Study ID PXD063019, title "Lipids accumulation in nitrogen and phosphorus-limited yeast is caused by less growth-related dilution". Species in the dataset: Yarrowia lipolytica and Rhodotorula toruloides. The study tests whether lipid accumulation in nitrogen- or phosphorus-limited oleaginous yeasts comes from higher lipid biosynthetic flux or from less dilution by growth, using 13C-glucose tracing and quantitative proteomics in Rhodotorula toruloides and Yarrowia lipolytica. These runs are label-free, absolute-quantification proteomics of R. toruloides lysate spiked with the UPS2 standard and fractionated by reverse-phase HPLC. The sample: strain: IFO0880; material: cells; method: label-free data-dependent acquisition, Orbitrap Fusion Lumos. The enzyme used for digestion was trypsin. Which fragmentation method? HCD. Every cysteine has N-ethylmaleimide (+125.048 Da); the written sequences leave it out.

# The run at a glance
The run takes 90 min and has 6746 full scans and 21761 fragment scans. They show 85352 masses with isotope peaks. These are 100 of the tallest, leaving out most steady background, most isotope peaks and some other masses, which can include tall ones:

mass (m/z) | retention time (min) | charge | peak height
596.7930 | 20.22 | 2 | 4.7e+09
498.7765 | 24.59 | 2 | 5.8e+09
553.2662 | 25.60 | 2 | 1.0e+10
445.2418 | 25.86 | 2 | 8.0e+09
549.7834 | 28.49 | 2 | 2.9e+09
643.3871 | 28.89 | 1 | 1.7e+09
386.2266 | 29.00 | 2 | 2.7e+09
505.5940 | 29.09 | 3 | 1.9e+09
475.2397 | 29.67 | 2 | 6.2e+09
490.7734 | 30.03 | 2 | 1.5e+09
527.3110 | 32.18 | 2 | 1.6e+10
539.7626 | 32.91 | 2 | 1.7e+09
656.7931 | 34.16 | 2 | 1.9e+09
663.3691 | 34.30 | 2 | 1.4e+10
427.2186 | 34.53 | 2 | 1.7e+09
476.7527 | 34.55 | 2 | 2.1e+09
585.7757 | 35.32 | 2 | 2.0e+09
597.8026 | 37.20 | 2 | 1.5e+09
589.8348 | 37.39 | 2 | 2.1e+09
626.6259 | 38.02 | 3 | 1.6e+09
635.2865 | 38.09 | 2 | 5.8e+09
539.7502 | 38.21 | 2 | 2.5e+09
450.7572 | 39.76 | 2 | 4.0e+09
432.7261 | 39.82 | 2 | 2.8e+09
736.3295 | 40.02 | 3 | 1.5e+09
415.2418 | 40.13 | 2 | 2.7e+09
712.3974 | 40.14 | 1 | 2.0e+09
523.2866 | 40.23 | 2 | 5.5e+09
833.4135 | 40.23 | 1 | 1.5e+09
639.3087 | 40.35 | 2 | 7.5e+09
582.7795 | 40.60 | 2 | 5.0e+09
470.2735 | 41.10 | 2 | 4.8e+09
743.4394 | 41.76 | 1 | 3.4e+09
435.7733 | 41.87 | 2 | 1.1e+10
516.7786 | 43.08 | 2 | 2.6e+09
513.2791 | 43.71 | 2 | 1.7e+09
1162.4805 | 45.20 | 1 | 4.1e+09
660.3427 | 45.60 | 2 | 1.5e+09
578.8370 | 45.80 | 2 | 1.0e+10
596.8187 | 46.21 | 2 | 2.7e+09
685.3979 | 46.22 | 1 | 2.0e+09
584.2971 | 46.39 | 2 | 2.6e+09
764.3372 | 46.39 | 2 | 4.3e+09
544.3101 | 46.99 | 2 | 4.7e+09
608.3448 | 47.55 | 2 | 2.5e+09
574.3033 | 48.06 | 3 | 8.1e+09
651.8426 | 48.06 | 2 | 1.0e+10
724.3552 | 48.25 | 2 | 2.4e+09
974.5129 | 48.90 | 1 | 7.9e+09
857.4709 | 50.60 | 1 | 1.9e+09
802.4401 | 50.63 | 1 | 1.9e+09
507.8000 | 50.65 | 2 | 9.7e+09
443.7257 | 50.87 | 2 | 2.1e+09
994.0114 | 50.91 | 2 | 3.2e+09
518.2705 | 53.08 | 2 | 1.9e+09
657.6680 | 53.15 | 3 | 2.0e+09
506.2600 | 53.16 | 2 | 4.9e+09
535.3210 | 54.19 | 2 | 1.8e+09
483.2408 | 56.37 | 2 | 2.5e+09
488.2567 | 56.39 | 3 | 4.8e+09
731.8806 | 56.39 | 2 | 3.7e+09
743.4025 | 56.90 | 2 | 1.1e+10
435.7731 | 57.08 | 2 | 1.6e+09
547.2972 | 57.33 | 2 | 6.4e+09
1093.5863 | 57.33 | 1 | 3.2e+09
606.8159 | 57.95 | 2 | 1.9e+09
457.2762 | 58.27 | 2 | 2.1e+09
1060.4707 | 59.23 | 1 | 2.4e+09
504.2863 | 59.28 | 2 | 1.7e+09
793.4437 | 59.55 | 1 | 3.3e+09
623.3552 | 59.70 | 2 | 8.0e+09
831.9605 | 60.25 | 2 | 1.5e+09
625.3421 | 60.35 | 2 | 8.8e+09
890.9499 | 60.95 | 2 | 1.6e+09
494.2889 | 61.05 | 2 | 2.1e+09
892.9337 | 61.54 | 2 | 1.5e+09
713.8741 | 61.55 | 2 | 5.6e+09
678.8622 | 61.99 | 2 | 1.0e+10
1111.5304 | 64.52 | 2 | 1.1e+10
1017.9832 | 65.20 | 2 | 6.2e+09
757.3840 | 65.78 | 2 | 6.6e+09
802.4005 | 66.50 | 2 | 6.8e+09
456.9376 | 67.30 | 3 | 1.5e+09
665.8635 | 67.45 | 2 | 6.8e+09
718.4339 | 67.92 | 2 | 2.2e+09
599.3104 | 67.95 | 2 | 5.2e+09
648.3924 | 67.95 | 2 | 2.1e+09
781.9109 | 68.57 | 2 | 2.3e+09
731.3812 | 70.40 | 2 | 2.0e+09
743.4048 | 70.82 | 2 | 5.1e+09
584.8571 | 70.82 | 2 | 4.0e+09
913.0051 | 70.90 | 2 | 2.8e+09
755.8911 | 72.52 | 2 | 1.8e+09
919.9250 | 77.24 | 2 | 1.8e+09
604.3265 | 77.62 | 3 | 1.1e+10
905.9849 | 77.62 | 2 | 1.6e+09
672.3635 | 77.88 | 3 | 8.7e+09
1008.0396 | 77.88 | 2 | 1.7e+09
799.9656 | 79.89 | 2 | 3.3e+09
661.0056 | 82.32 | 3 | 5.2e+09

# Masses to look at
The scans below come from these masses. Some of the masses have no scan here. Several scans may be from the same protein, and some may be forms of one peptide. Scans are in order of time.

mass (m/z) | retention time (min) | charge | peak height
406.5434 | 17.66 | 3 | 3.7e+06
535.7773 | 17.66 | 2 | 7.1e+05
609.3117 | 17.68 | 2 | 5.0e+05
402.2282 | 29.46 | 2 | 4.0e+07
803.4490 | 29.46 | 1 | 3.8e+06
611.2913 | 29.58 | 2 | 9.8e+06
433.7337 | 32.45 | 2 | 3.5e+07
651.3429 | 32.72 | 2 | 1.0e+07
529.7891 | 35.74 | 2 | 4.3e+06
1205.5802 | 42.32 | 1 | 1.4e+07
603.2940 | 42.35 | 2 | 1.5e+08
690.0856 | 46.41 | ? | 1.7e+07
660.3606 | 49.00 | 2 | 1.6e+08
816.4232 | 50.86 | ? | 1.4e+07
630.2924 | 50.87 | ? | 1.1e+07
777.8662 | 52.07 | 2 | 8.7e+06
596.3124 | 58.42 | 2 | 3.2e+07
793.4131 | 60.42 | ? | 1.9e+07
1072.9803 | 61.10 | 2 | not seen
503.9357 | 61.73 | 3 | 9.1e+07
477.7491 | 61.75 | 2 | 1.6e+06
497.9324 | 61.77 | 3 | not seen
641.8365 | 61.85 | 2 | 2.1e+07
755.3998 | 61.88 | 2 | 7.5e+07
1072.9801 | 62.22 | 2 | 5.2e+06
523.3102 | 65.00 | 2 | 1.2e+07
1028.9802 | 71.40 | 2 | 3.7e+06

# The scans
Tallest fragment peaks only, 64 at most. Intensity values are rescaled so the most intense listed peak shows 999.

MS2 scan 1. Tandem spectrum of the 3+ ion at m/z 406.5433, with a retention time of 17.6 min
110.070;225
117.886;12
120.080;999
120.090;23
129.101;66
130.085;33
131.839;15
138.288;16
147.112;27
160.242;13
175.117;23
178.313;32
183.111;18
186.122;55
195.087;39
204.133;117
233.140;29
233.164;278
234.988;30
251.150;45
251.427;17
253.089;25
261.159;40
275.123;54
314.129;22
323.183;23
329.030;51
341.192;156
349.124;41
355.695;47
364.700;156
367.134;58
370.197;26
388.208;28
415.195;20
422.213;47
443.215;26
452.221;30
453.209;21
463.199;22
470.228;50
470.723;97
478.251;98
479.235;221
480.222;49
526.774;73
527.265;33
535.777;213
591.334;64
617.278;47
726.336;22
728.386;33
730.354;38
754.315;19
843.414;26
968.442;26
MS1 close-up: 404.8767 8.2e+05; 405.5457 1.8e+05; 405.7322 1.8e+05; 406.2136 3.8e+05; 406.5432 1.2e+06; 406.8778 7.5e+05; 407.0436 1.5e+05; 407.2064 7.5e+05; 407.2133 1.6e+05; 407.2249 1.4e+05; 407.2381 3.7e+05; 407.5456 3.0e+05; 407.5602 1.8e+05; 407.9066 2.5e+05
Top candidate: FLNDHLHHGK
How sure: 99%
From: non-specific serine/threonine protein kinase (FGENESH: predicted gene_9.86, A0A0K3CGR2)
Fragment assignments:
110.070,imm(H)
120.080,imm(F)
129.101,y1-H2O+
130.085,y1-NH3+
147.112,y1+
186.122,y2-H2O+
195.087,internal HG
204.133,y2+
233.164,a2+
251.150,internal HL
261.159,b2+
275.123,internal HH
323.183,y3-H2O+
341.192,y3+
364.700,y6++
367.134,internal NDH
388.208,internal HLH
422.213,y7++
470.228,y8-H2O++
470.723,y8-NH3++
478.251,y4+
479.235,y8++
480.222,internal LNDH
526.774,y9-H2O++
527.265,y9-NH3++
535.777,y9++
591.334,y5+
728.386,y6+
843.414,y7+

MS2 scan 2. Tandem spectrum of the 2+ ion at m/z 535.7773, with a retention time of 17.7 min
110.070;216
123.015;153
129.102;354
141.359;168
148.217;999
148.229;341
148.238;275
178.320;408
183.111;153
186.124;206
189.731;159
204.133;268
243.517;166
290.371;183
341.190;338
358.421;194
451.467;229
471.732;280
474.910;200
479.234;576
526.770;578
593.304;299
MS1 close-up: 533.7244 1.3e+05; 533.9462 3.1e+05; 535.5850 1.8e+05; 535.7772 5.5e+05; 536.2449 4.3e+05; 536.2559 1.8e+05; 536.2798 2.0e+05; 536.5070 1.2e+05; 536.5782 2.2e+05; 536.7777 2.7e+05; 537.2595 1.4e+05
Relative to scan 1, the neutral mass is about 147.07 Da lighter. The two peak together, so the shorter may have broken off the longer in the ion source. The peaks in common include scan 1's y2+, y3+ and y8++.
Top candidate: LNDHLHHGK
How sure: 98%
From: non-specific serine/threonine protein kinase (FGENESH: predicted gene_9.86, A0A0K3CGR2)
Fragment assignments:
110.070,imm(H)
129.102,y1-H2O+
186.124,y2-H2O+
204.133,y2+
341.190,y3+
479.234,y8++
526.770,parent-H2O++
593.304,b5+

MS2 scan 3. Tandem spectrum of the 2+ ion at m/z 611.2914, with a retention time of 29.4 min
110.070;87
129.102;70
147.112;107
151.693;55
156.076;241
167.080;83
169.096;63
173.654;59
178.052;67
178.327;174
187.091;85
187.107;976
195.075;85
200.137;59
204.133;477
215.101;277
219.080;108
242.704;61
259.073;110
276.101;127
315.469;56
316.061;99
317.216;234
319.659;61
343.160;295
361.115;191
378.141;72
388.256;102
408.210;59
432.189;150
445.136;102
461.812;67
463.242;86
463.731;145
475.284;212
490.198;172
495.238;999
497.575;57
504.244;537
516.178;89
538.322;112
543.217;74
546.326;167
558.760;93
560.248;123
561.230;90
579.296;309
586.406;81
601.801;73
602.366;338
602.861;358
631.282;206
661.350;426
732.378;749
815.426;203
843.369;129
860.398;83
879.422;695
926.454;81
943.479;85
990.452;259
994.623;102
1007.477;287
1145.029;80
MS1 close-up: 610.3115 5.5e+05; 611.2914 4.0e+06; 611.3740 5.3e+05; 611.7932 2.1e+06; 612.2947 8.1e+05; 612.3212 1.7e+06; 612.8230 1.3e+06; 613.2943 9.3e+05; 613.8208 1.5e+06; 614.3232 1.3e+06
Top candidate: DVQM(+15.99)ADASALGK
How sure: 99%
From: Small nuclear ribonucleo protein (AAT19DRAFT_14103, A0A2T0AAP7)
Fragment assignments:
129.102,y1-H2O+
147.112,y1+
187.107,a2+
204.133,y2+
215.101,b2+
219.080,internal M(+15.99)A
276.101,internal QM(+15.99)
317.216,y3+
343.160,b3+
388.256,y4+
475.284,y5+
490.198,b4+
495.238,y10-H2O++
504.244,y10++
543.217,b5-H2O+
546.326,y6+
561.230,b5+
661.350,y7+
732.378,y8+
815.426,y9-CH4SO+
879.422,y9+
943.479,y10-CH4SO+
990.452,y10-NH3+
1007.477,y10+

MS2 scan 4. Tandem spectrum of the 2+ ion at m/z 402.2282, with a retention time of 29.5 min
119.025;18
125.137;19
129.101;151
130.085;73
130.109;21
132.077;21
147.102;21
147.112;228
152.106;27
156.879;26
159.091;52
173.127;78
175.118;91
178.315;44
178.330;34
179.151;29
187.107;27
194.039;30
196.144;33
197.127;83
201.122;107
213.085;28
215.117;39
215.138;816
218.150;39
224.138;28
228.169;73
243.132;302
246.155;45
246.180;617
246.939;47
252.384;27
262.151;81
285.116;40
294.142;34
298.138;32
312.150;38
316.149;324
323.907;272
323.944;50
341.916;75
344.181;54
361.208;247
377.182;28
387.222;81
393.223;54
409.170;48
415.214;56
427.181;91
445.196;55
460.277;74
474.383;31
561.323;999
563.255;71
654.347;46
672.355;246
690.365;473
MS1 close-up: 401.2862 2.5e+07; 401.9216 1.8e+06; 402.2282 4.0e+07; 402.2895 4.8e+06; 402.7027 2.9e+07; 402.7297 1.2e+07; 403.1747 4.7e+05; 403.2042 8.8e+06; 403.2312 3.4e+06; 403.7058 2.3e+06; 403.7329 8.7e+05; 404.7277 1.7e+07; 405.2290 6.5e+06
Top candidate: LETVDVK
How sure: 95%
From: Probable electron transfer flavoprotein subunit beta (RHTO0S_09e04148g, A0A061BBX0)
Fragment assignments:
129.101,y1-H2O+
130.085,y1-NH3+
147.112,y1+
173.127,internal TV-CO
201.122,internal TV
215.138,a2+
228.169,y2-H2O+
243.132,b2+
246.180,y2+
298.138,internal TVD-H2O
316.149,internal TVD
344.181,b3+
361.208,y3+
393.223,parent-H2O++
460.277,y4+
561.323,y5+
672.355,y6-H2O+
690.365,y6+

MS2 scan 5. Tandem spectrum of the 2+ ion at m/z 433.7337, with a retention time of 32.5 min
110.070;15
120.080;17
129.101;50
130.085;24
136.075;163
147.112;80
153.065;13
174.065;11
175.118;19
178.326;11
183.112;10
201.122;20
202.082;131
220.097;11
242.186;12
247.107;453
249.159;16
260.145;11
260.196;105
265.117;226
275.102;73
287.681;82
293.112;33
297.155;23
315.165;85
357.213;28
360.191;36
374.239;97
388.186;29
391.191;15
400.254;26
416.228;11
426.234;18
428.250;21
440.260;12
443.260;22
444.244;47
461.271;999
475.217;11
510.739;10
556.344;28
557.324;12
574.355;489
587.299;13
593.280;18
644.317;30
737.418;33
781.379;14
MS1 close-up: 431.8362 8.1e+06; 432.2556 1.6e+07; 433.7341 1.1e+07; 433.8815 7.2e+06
Top candidate: EYISNLK
How sure: 99%
From: Kinetochore protein Sos7 coiled-coil domain-containing protein (AAT19DRAFT_13076, A0A2T0ADI6)
Fragment assignments:
129.101,y1-H2O+
130.085,y1-NH3+
136.075,imm(Y)
147.112,y1+
183.112,internal IS-H2O
201.122,internal IS
202.082,internal SN
242.186,y2-H2O+
260.196,y2+
265.117,a2+
275.102,b2-H2O+
287.681,y5++
293.112,b2+
297.155,internal ISN-H2O
315.165,internal ISN
357.213,y3-NH3+
374.239,y3+
388.186,b3-H2O+
428.250,internal ISNL
443.260,y4-H2O+
444.244,y4-NH3+
461.271,y4+
475.217,b4-H2O+
556.344,y5-H2O+
557.324,y5-NH3+
574.355,y5+
737.418,y6+

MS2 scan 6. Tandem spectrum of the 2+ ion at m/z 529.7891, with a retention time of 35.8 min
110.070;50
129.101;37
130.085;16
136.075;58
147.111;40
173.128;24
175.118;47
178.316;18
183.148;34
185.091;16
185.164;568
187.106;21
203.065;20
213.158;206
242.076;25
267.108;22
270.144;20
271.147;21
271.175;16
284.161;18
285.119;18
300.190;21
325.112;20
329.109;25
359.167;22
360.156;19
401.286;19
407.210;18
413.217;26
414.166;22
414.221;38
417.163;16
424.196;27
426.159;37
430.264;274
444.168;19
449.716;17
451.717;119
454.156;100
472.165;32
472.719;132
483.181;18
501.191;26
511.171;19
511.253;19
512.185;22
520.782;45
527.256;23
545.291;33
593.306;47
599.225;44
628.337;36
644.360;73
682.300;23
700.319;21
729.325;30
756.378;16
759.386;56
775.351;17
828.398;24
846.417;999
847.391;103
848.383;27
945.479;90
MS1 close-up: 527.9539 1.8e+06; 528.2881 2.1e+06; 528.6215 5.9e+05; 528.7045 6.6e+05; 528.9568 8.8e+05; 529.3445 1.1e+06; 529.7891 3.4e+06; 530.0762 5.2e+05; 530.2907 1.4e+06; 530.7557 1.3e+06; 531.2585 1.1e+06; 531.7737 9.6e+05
Top candidate: LVSDVDPSVK
How sure: 99%
From: Vacuolar protein 14 C-terminal Fig4p binding-domain containing protein (AAT19DRAFT_13903, A0A2T0AA41)
Fragment assignments:
129.101,y1-H2O+
130.085,y1-NH3+
147.111,y1+
185.091,internal PS
185.164,a2+
187.106,internal VS
203.065,internal SD
213.158,b2+
284.161,internal PSV
300.190,b3+
417.163,internal SDVD
430.264,y4+
520.782,parent-H2O++
545.291,y5+
644.360,y6+
759.386,y7+
828.398,y8-H2O+
846.417,y8+
945.479,y9+

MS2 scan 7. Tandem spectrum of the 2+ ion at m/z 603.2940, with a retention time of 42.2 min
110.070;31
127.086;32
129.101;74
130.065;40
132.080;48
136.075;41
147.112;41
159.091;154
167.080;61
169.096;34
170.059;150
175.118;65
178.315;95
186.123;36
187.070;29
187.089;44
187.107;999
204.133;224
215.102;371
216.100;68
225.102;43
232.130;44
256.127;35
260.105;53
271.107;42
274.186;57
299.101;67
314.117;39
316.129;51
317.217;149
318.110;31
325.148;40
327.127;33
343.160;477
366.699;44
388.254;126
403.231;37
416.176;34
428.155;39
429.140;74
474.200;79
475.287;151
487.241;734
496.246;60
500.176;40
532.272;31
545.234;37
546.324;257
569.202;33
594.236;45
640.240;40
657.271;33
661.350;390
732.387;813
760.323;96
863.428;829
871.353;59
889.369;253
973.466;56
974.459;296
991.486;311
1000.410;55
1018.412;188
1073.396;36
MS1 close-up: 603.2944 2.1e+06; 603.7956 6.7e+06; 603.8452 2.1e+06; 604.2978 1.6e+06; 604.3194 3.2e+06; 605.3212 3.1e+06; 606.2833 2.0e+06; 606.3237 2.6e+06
Compared with scan 3, this peptide measures about 15.99 Da lighter. The peaks in common include scan 3's y1+, y2+, y3+, y4+, y5+, y6+, y7+ and y8+. Shifted by that mass, divided by the ion's charge: scan 3's b4+ to 474.200, b5+ to 545.234, y9+ to 863.428, y10+ to 991.486, y10++ to 496.246.
Top candidate: DVQMADASALGK
How sure: 99%
From: Small nuclear ribonucleo protein (AAT19DRAFT_14103, A0A2T0AAP7)
Fragment assignments:
129.101,y1-H2O+
147.112,y1+
186.123,y2-H2O+
187.070,internal AD
187.107,a2+
204.133,y2+
215.102,b2+
260.105,internal QM
317.217,y3+
318.110,internal MAD
325.148,b3-H2O+
343.160,b3+
366.699,y8++
388.254,y4+
474.200,b4+
475.287,y5+
487.241,y10-H2O++
496.246,y10++
545.234,b5+
546.324,y6+
661.350,y7+
732.387,y8+
863.428,y9+
871.353,b9-H2O+
889.369,b9+
973.466,y10-H2O+
974.459,y10-NH3+
991.486,y10+

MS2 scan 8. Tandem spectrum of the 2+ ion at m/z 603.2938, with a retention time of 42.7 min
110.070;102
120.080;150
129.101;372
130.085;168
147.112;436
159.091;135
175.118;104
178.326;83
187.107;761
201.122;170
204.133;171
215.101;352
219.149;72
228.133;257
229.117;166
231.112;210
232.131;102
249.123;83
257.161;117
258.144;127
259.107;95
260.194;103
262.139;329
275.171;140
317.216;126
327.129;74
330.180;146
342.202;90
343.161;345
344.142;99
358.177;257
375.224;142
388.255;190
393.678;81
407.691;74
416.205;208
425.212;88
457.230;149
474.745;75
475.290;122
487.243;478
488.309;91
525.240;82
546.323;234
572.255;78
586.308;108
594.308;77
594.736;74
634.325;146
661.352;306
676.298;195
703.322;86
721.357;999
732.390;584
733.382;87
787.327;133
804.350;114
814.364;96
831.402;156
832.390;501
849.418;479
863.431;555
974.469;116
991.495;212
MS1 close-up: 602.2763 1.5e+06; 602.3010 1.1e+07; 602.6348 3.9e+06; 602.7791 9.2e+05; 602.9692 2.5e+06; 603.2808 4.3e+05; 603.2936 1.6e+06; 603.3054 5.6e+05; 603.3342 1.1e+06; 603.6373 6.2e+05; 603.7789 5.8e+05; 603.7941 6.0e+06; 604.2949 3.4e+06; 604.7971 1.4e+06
Same precursor as scan 7 and at about the same time. The peaks in common include that scan's y3+, y4+, y5+, y6+, y7+, y8+, y9+ and y10+.
Top candidate: DVQMADASALGK
How sure: 99%
From: Small nuclear ribonucleo protein (AAT19DRAFT_14103, A0A2T0AAP7)
Fragment assignments:
129.101,y1-H2O+
130.085,y1-NH3+
147.112,y1+
187.107,a2+
204.133,y2+
215.101,b2+
317.216,y3+
343.161,b3+
388.255,y4+
475.290,y5+
487.243,y10-H2O++
546.323,y6+
661.352,y7+
732.390,y8+
863.431,y9+
974.469,y10-NH3+
991.495,y10+

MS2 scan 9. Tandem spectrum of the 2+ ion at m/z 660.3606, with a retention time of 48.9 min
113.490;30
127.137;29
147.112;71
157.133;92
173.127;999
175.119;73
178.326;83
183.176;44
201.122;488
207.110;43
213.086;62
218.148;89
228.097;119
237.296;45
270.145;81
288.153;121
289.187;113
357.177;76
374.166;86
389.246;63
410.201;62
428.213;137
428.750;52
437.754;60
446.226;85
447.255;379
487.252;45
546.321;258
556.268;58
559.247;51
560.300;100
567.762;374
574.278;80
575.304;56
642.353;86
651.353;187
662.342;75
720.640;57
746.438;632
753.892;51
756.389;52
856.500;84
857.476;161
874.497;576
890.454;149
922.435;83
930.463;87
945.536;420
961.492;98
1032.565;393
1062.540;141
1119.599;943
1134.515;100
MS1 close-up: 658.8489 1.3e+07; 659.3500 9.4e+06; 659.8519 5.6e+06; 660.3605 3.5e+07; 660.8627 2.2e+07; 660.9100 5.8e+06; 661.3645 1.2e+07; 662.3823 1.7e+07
Top candidate: SLSSAQSLVSAAAK
How sure: 99%
From: NAD(P)-binding protein (AAT19DRAFT_13774, A0A2T0A9T5)
Fragment assignments:
147.112,y1+
173.127,a2+
201.122,b2+
218.148,y2+
270.145,b3-H2O+
288.153,b3+
289.187,y3+
357.177,b4-H2O+
374.166,internal SSAQ
428.213,b5-H2O+
428.750,y9-H2O++
437.754,y9++
446.226,b5+
447.255,y5+
546.321,y6+
556.268,b6-H2O+
560.300,y12++
574.278,b6+
651.353,parent-H2O++
746.438,y8+
756.389,b8-H2O+
856.500,y9-H2O+
857.476,y9-NH3+
874.497,y9+
945.536,y10+
1032.565,y11+
1119.599,y12+

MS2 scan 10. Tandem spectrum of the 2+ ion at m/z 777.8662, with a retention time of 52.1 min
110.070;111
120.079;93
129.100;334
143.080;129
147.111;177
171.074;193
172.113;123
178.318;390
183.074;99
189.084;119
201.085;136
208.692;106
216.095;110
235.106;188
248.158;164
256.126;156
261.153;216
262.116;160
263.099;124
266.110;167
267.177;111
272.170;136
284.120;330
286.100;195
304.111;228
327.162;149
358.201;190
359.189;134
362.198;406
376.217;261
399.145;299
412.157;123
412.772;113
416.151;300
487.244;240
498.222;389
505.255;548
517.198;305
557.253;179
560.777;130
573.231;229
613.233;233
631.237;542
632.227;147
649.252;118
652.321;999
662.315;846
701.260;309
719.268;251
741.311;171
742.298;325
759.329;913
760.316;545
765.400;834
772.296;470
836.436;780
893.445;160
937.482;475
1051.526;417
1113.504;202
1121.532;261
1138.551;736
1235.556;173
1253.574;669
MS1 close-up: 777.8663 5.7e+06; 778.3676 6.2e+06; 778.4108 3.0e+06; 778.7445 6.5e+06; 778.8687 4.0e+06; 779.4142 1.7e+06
Top candidate: (+42.01)-ASTDSNTALFEQTK
How sure: 99%
From: Kinetochore protein Sos7 coiled-coil domain-containing protein (AAT19DRAFT_13076, A0A2T0ADI6)
Fragment assignments:
120.079,imm(F)
129.100,y1-H2O+
147.111,y1+
171.074,internal ST-H2O
183.074,b2-H2O+
189.084,internal ST
201.085,b2+
216.095,internal NT
248.158,y2+
284.120,b3-H2O+
286.100,internal STD-H2O
304.111,internal STD
358.201,y3-H2O+
359.189,y3-NH3+
376.217,y3+
399.145,b4-H2O+
487.244,y4-H2O+
505.255,y4+
560.777,y10-H2O++
652.321,y5+
701.260,b7-H2O+
719.268,b7+
765.400,y6+
772.296,b8-H2O+
836.436,y7+
937.482,y8+
1051.526,y9+
1121.532,y10-NH3+
1138.551,y10+
1235.556,y11-H2O+
1253.574,y11+

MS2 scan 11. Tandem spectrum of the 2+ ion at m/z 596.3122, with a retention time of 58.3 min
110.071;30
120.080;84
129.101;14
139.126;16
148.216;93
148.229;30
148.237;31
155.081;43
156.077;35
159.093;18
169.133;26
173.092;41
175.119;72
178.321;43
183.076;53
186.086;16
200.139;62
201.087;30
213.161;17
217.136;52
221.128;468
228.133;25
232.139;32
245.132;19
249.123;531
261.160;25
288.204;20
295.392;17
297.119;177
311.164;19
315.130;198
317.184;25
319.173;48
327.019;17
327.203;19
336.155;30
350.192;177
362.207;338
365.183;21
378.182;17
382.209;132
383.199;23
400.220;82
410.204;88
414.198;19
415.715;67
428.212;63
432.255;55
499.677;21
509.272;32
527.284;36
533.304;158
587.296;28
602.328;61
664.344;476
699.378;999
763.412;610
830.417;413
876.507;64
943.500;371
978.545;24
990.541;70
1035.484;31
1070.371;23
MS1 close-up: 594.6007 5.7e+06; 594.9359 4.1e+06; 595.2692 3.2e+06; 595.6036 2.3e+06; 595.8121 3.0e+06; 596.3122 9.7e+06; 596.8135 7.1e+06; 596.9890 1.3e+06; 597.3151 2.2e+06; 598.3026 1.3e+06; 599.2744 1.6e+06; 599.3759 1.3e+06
Top candidate: TFIMPGQELR
How sure: 95%
From: Amidophosphoribosyltransferase (RHTO0S_07e06106g, A0A061AZL1)
Fragment assignments:
120.080,imm(F)
155.081,internal PG
175.119,y1+
186.086,internal GQ
217.136,internal IM-CO
221.128,a2+
245.132,internal IM
249.123,b2+
261.160,internal FI
288.204,y2+
350.192,y6++
362.207,b3+
400.220,y3-NH3+
415.715,y7++
602.328,y5+
699.378,y6+
830.417,y7+
943.500,y8+
Probable second peptide in the scan: EANIVMTLSGR, 2+, precursor 595.81. Ions: b2+ 201.087, y2+ 232.139, b3+ 315.130, y3+ 319.173, b4+ 428.212, y4+ 432.255, b5+ 527.284, y5+ 533.304, y6+ 664.344, y7+ 763.412, y9+ 990.541

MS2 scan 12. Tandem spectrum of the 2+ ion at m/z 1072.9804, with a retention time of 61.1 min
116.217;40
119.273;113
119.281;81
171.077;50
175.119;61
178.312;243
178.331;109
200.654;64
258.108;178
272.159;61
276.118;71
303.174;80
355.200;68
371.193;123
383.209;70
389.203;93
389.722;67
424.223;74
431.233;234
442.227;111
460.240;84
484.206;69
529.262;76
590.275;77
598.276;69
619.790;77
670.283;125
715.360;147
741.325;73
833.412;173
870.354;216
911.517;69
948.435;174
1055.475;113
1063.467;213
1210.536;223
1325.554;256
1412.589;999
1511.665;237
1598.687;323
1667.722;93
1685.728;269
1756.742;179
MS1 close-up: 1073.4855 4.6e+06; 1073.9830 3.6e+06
Top candidate: SSTLASSVSDFDDSSLDQGAR
How sure: 99%
From: non-specific serine/threonine protein kinase (FGENESH: predicted gene_9.86, A0A0K3CGR2)
Fragment assignments:
175.119,y1+
258.108,b3-H2O+
272.159,internal LAS
276.118,b3+
303.174,y3+
371.193,b4-H2O+
389.203,b4+
431.233,y4+
442.227,b5-H2O+
460.240,b5+
529.262,b6-H2O+
715.360,b8-H2O+
833.412,y8+
948.435,y9+
1063.467,y10+
1210.536,y11+
1325.554,y12+
1412.589,y13+
1511.665,y14+
1598.687,y15+
1667.722,y16-H2O+
1685.728,y16+
1756.742,y17+

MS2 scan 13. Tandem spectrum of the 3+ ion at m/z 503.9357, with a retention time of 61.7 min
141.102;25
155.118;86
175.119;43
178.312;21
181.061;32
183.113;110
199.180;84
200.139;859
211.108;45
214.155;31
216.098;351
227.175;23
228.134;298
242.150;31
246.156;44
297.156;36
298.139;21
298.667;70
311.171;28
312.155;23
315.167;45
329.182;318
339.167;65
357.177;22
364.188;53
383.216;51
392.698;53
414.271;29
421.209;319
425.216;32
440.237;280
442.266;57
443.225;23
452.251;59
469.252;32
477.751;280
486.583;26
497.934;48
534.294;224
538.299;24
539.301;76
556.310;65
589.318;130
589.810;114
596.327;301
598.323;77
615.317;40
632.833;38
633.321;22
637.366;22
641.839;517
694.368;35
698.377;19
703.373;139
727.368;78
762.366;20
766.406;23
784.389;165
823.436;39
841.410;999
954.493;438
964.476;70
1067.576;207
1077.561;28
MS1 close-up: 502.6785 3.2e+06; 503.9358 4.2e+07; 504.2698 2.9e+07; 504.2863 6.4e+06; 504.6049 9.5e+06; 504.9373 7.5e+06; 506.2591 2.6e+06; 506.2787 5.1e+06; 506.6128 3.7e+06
Top candidate: NLSQLIGGMGVGHAR
How sure: 99%
From: Amidophosphoribosyltransferase (RHTO0S_07e06106g, A0A061AZL1)
Fragment assignments:
175.119,y1+
199.180,internal LI-CO
200.139,a2+
211.108,b2-NH3+
214.155,internal QL-CO
216.098,internal SQ
227.175,internal LI
228.134,b2+
242.150,internal QL
246.156,y2+
297.156,b3-H2O+
298.139,b3-NH3+
298.667,y6++
311.171,internal LSQ-H2O
315.167,b3+
329.182,internal LSQ
364.188,y7++
383.216,y3+
392.698,y8++
421.209,y9++
425.216,b4-H2O+
440.237,y4+
442.266,internal LSQL
443.225,b4+
477.751,y10++
497.934,parent-H2O+++
534.294,y11++
538.299,b5-H2O+
539.301,y5+
556.310,b5+
589.810,y12-NH3++
596.327,y6+
598.323,y12++
632.833,b13++
633.321,y13-NH3++
641.839,y13++
698.377,y14++
727.368,y7+
766.406,b8-NH3+
784.389,y8+
841.410,y9+
954.493,y10+
1067.576,y11+

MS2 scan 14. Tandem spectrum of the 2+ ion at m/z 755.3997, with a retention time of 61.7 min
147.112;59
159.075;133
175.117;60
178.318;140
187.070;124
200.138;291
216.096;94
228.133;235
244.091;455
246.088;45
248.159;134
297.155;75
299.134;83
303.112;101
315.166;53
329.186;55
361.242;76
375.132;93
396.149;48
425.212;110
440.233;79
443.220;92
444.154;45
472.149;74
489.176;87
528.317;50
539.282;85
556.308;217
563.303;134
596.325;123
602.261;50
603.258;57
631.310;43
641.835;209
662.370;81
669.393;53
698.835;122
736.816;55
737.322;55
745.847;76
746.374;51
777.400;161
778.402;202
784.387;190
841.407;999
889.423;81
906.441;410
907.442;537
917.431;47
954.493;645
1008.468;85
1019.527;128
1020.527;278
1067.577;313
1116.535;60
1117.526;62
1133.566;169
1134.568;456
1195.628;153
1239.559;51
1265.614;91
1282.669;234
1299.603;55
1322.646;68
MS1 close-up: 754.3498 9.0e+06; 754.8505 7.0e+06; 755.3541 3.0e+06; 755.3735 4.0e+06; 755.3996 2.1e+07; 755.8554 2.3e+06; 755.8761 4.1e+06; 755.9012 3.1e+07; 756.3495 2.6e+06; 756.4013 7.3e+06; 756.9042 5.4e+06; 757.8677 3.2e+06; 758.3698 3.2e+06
The same neutral mass as scan 13, at another charge and at about the same time. The peaks in common include scan 13's y1+, y4+, y6+, y8+, y9+, y10+, y11+ and y13++.
Top candidate: NLSQLIGGMGVGHAR
How sure: 99%
From: Amidophosphoribosyltransferase (RHTO0S_07e06106g, A0A061AZL1)
Fragment assignments:
175.117,y1+
200.138,a2+
216.096,internal SQ
228.133,b2+
246.088,internal GGM
297.155,b3-H2O+
303.112,internal GGMG
315.166,b3+
425.212,b4-H2O+
440.233,y4+
443.220,b4+
528.317,a5+
539.282,b5-NH3+
556.308,b5+
596.325,y6+
641.835,y13++
669.393,b6+
784.387,y8+
841.407,y9+
954.493,y10+
1067.577,y11+
1195.628,y12+
1282.669,y13+

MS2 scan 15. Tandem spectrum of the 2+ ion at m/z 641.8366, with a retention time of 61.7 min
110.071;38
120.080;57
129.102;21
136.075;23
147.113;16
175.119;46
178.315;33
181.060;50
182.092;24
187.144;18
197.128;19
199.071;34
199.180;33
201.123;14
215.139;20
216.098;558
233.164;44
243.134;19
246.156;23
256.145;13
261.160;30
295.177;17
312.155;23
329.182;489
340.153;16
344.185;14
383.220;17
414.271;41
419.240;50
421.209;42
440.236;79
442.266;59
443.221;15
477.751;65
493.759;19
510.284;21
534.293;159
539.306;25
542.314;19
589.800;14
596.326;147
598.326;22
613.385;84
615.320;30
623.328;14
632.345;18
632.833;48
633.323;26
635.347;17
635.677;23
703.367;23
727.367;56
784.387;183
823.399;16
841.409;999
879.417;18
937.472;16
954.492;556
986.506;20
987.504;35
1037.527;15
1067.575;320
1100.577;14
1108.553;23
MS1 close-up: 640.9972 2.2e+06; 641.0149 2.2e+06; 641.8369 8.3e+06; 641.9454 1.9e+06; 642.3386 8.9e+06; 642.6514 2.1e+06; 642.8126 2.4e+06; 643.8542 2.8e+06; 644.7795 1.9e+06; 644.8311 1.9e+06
Relative to scan 14, this peptide measures about 227.13 Da lighter. The two peak together, so the shorter may have broken off the longer in the ion source. The peaks in common include that scan's y1+, y4+, y6+, y8+, y9+, y10+ and y11+. Moved by the same mass: scan 14's b4+ to 216.098 (b2+ here), b5+ to 329.182 (b3+ here), b6+ to 442.266 (b4+ here).
Top candidate: SQLIGGMGVGHAR
How sure: 99%
From: Amidophosphoribosyltransferase (RHTO0S_07e06106g, A0A061AZL1)
Fragment assignments:
110.071,imm(H)
175.119,y1+
199.071,b2-NH3+
216.098,b2+
246.156,y2+
312.155,b3-NH3+
329.182,b3+
414.271,a4+
421.209,y9++
440.236,y4+
442.266,b4+
477.751,y10++
534.293,y11++
539.306,y5+
596.326,y6+
598.326,y12++
632.833,parent-H2O++
633.323,parent-NH3++
727.367,y7+
784.387,y8+
841.409,y9+
937.472,y10-NH3+
954.492,y10+
1037.527,b11+
1067.575,y11+
1108.553,b12+

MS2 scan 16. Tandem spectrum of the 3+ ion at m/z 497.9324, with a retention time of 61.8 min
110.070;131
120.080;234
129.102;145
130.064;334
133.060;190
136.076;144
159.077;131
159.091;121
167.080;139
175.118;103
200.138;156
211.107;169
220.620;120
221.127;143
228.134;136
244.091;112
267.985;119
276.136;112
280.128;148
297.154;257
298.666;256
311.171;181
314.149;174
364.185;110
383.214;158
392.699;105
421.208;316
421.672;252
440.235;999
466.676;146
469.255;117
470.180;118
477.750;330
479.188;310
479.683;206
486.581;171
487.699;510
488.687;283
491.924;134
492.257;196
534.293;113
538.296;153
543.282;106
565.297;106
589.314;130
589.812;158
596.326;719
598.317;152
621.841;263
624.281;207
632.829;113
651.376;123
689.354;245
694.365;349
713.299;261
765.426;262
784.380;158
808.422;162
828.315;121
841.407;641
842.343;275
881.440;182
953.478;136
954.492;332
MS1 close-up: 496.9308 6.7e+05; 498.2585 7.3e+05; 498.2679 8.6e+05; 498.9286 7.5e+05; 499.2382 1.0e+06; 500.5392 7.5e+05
Against scan 14, this peptide measures about 18.01 Da lighter. The peaks in common include scan 14's b2+, y1+, y4+, y6+, y8+, y9+ and y10+. Moved by the same mass, divided by the ion's charge: scan 14's b3+ to 297.154, b5+ to 538.296, b6+ to 651.376, y13++ to 632.829.
Top candidate: NLS(-18.01)QLIGGMGVGHAR
How sure: 90%
From: Amidophosphoribosyltransferase (RHTO0S_07e06106g, A0A061AZL1)
Fragment assignments:
110.070,imm(H)
175.118,y1+
200.138,a2+
211.107,b2-NH3+
220.620,y4++
228.134,b2+
280.128,b3-NH3+
297.154,b3+
298.666,y6++
311.171,internal LS(-18.01)Q
364.185,y7++
383.214,y3+
392.699,y8++
421.208,y9++
440.235,y4+
477.750,y10++
491.924,parent-H2O+++
492.257,parent-NH3+++
534.293,y11++
538.296,b5+
589.812,y12-NH3++
596.326,y6+
598.317,y12++
632.829,y13++
651.376,b6+
765.426,b8+
784.380,y8+
841.407,y9+
953.478,b10+
954.492,y10+

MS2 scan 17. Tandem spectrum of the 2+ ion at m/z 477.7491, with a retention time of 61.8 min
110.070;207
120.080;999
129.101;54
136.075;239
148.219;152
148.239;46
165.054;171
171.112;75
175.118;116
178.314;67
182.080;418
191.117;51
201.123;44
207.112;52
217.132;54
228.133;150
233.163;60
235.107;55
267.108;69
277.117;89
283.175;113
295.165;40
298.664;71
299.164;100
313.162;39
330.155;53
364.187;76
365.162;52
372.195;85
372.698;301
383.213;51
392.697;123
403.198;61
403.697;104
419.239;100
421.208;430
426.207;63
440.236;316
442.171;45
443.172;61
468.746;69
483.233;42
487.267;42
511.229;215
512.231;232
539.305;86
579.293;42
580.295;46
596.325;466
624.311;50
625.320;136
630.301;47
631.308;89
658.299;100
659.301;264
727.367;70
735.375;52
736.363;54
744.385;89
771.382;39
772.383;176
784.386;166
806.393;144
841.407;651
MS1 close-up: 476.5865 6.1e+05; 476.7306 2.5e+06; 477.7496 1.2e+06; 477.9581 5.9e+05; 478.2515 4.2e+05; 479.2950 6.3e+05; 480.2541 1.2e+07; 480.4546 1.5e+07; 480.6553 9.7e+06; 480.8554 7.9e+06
Compared with scan 15, this peptide measures about 328.17 Da lighter. The peaks in common include that scan's y1+, y4+, y5+, y6+, y7+, y8+, y9+ and y9++.
Top candidate: IGGMGVGHAR
How sure: 99%
From: Amidophosphoribosyltransferase (RHTO0S_07e06106g, A0A061AZL1)
Fragment assignments:
110.070,imm(H)
171.112,b2+
175.118,y1+
228.133,b3+
298.664,y6++
364.187,y7++
383.213,y3+
392.697,y8++
421.208,y9++
440.236,y4+
468.746,parent-H2O++
539.305,y5+
579.293,y6-NH3+
596.325,y6+
727.367,y7+
784.386,y8+
841.407,y9+

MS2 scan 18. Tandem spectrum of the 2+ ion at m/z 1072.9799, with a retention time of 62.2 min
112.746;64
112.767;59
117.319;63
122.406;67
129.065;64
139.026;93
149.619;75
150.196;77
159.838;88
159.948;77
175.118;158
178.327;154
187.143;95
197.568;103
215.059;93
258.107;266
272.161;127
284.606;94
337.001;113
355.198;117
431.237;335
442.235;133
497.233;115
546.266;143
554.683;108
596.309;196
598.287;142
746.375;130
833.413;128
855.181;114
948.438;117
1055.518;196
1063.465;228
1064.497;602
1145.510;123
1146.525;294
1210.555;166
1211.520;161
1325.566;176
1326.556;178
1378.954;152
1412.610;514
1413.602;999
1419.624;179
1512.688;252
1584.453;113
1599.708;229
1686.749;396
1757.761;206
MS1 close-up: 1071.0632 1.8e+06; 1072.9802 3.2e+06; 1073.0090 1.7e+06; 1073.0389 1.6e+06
The same precursor as scan 12. Shared peaks include that scan's y1+, y4+, y8+, y9+, y10+, y11+, y12+ and y13+.
Top candidate: SSTLASSVSDFDDSSLDQGAR
How sure: 99%
From: non-specific serine/threonine protein kinase (FGENESH: predicted gene_9.86, A0A0K3CGR2)
Fragment assignments:
175.118,y1+
258.107,b3-H2O+
272.161,internal LAS
431.237,y4+
442.235,b5-H2O+
546.266,y5+
746.375,y7+
833.413,y8+
948.438,y9+
1063.465,y10+
1064.497,b11-H2O+
1210.555,y11+
1325.566,y12+
1412.610,y13+
1599.708,b16+

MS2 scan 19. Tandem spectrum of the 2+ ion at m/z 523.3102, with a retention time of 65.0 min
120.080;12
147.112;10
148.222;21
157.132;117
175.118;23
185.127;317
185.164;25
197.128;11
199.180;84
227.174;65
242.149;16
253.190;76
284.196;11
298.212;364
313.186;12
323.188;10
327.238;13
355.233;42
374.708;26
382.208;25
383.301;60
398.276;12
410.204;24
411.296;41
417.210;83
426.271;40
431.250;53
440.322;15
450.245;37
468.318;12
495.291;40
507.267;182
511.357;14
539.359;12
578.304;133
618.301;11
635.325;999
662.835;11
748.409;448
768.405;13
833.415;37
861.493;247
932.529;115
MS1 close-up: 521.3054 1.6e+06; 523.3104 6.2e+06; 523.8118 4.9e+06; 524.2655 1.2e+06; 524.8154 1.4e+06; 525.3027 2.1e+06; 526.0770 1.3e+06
Top candidate: IALLGAGGFAR
How sure: 99%
From: NAD(P)-binding protein (AAT19DRAFT_13774, A0A2T0A9T5)
Fragment assignments:
120.080,imm(F)
157.132,a2+
175.118,y1+
185.127,b2+
199.180,internal LL-CO
227.174,internal LL
242.149,internal LGA
284.196,internal LLG
298.212,b3+
355.233,internal ALLG
374.708,y8++
383.301,a4+
411.296,b4+
431.250,y9++
440.322,a5+
450.245,y4+
468.318,b5+
507.267,y5+
511.357,a6+
539.359,b6+
578.304,y6+
618.301,y7-NH3+
635.325,y7+
748.409,y8+
861.493,y9+
932.529,y10+

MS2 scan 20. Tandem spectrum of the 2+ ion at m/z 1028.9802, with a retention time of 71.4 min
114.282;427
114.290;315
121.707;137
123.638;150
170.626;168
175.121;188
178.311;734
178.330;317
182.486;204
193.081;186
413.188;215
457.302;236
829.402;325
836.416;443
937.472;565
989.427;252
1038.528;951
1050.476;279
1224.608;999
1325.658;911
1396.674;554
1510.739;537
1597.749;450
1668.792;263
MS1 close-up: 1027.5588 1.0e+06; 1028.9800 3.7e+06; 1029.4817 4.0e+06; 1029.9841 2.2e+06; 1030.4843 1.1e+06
Top candidate: SDSVASNATWTTGAADSIFR
How sure: 99%
From: non-specific serine/threonine protein kinase (FGENESH: predicted gene_9.86, A0A0K3CGR2)
Fragment assignments:
175.121,y1+
836.416,y8+
937.472,y9+
1038.528,y10+
1224.608,y11+
1325.658,y12+
1396.674,y13+
1510.739,y14+
1597.749,y15+
1668.792,y16+

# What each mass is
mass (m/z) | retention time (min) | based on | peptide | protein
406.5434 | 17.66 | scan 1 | FLNDHLHHGK | non-specific serine/threonine protein kinase (A0A0K3CGR2)
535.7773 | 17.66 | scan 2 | LNDHLHHGK | non-specific serine/threonine protein kinase (A0A0K3CGR2)
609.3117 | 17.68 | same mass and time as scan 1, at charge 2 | FLNDHLHHGK | non-specific serine/threonine protein kinase (A0A0K3CGR2)
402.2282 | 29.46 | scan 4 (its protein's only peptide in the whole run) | LETVDVK | Probable electron transfer flavoprotein subunit beta (A0A061BBX0) (rests on one peptide)
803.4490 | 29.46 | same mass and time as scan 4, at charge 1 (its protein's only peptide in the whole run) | LETVDVK | Probable electron transfer flavoprotein subunit beta (A0A061BBX0) (rests on one peptide)
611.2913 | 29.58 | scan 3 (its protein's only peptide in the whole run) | DVQM(+15.99)ADASALGK | Small nuclear ribonucleo protein (A0A2T0AAP7) (rests on one peptide)
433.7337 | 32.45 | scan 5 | EYISNLK | Kinetochore protein Sos7 coiled-coil domain-containing protein (A0A2T0ADI6)
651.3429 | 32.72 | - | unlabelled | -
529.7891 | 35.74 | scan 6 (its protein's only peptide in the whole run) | LVSDVDPSVK | Vacuolar protein 14 C-terminal Fig4p binding-domain containing protein (A0A2T0AA41) (rests on one peptide)
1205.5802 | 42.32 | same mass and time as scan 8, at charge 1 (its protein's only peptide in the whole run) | DVQMADASALGK | Small nuclear ribonucleo protein (A0A2T0AAP7) (rests on one peptide)
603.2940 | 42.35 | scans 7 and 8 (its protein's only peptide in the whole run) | DVQMADASALGK | Small nuclear ribonucleo protein (A0A2T0AAP7) (rests on one peptide)
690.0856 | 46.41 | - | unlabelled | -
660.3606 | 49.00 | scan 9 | SLSSAQSLVSAAAK | NAD(P)-binding protein (A0A2T0A9T5)
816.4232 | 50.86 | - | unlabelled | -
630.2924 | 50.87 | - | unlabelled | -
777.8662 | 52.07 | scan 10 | (+42.01)-ASTDSNTALFEQTK | Kinetochore protein Sos7 coiled-coil domain-containing protein (A0A2T0ADI6)
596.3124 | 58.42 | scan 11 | TFIMPGQELR | Amidophosphoribosyltransferase (A0A061AZL1)
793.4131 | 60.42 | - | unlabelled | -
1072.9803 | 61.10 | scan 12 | SSTLASSVSDFDDSSLDQGAR | non-specific serine/threonine protein kinase (A0A0K3CGR2)
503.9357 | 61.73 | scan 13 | NLSQLIGGMGVGHAR | Amidophosphoribosyltransferase (A0A061AZL1)
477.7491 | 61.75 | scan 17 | IGGMGVGHAR | Amidophosphoribosyltransferase (A0A061AZL1)
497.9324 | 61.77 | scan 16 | NLS(-18.01)QLIGGMGVGHAR | Amidophosphoribosyltransferase (A0A061AZL1)
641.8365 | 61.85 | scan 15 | SQLIGGMGVGHAR | Amidophosphoribosyltransferase (A0A061AZL1)
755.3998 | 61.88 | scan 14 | NLSQLIGGMGVGHAR | Amidophosphoribosyltransferase (A0A061AZL1)
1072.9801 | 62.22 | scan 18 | SSTLASSVSDFDDSSLDQGAR | non-specific serine/threonine protein kinase (A0A0K3CGR2)
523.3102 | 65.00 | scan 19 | IALLGAGGFAR | NAD(P)-binding protein (A0A2T0A9T5)
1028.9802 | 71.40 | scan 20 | SDSVASNATWTTGAADSIFR | non-specific serine/threonine protein kinase (A0A0K3CGR2)

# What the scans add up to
- Scans 1, 2, 12, 18 and 20: 4 peptides of non-specific serine/threonine protein kinase (FGENESH: predicted gene_9.86, A0A0K3CGR2). These scans cover residues 59-79, 290-299 and 790-809 of its 893 residues.
- Scans 5 and 10: 2 peptides of Kinetochore protein Sos7 coiled-coil domain-containing protein (AAT19DRAFT_13076, A0A2T0ADI6). These scans cover residues 70-83 and 161-167 of its 442 residues.
- Scans 9 and 19: 2 peptides of NAD(P)-binding protein (AAT19DRAFT_13774, A0A2T0A9T5). These scans cover residues 8-18 and 40-53 of its 379 residues.
- Scans 11, 13, 14, 15, 16 and 17: 4 peptides of Amidophosphoribosyltransferase (RHTO0S_07e06106g, A0A061AZL1). These scans cover residues 62-76 and 339-348 of its 566 residues.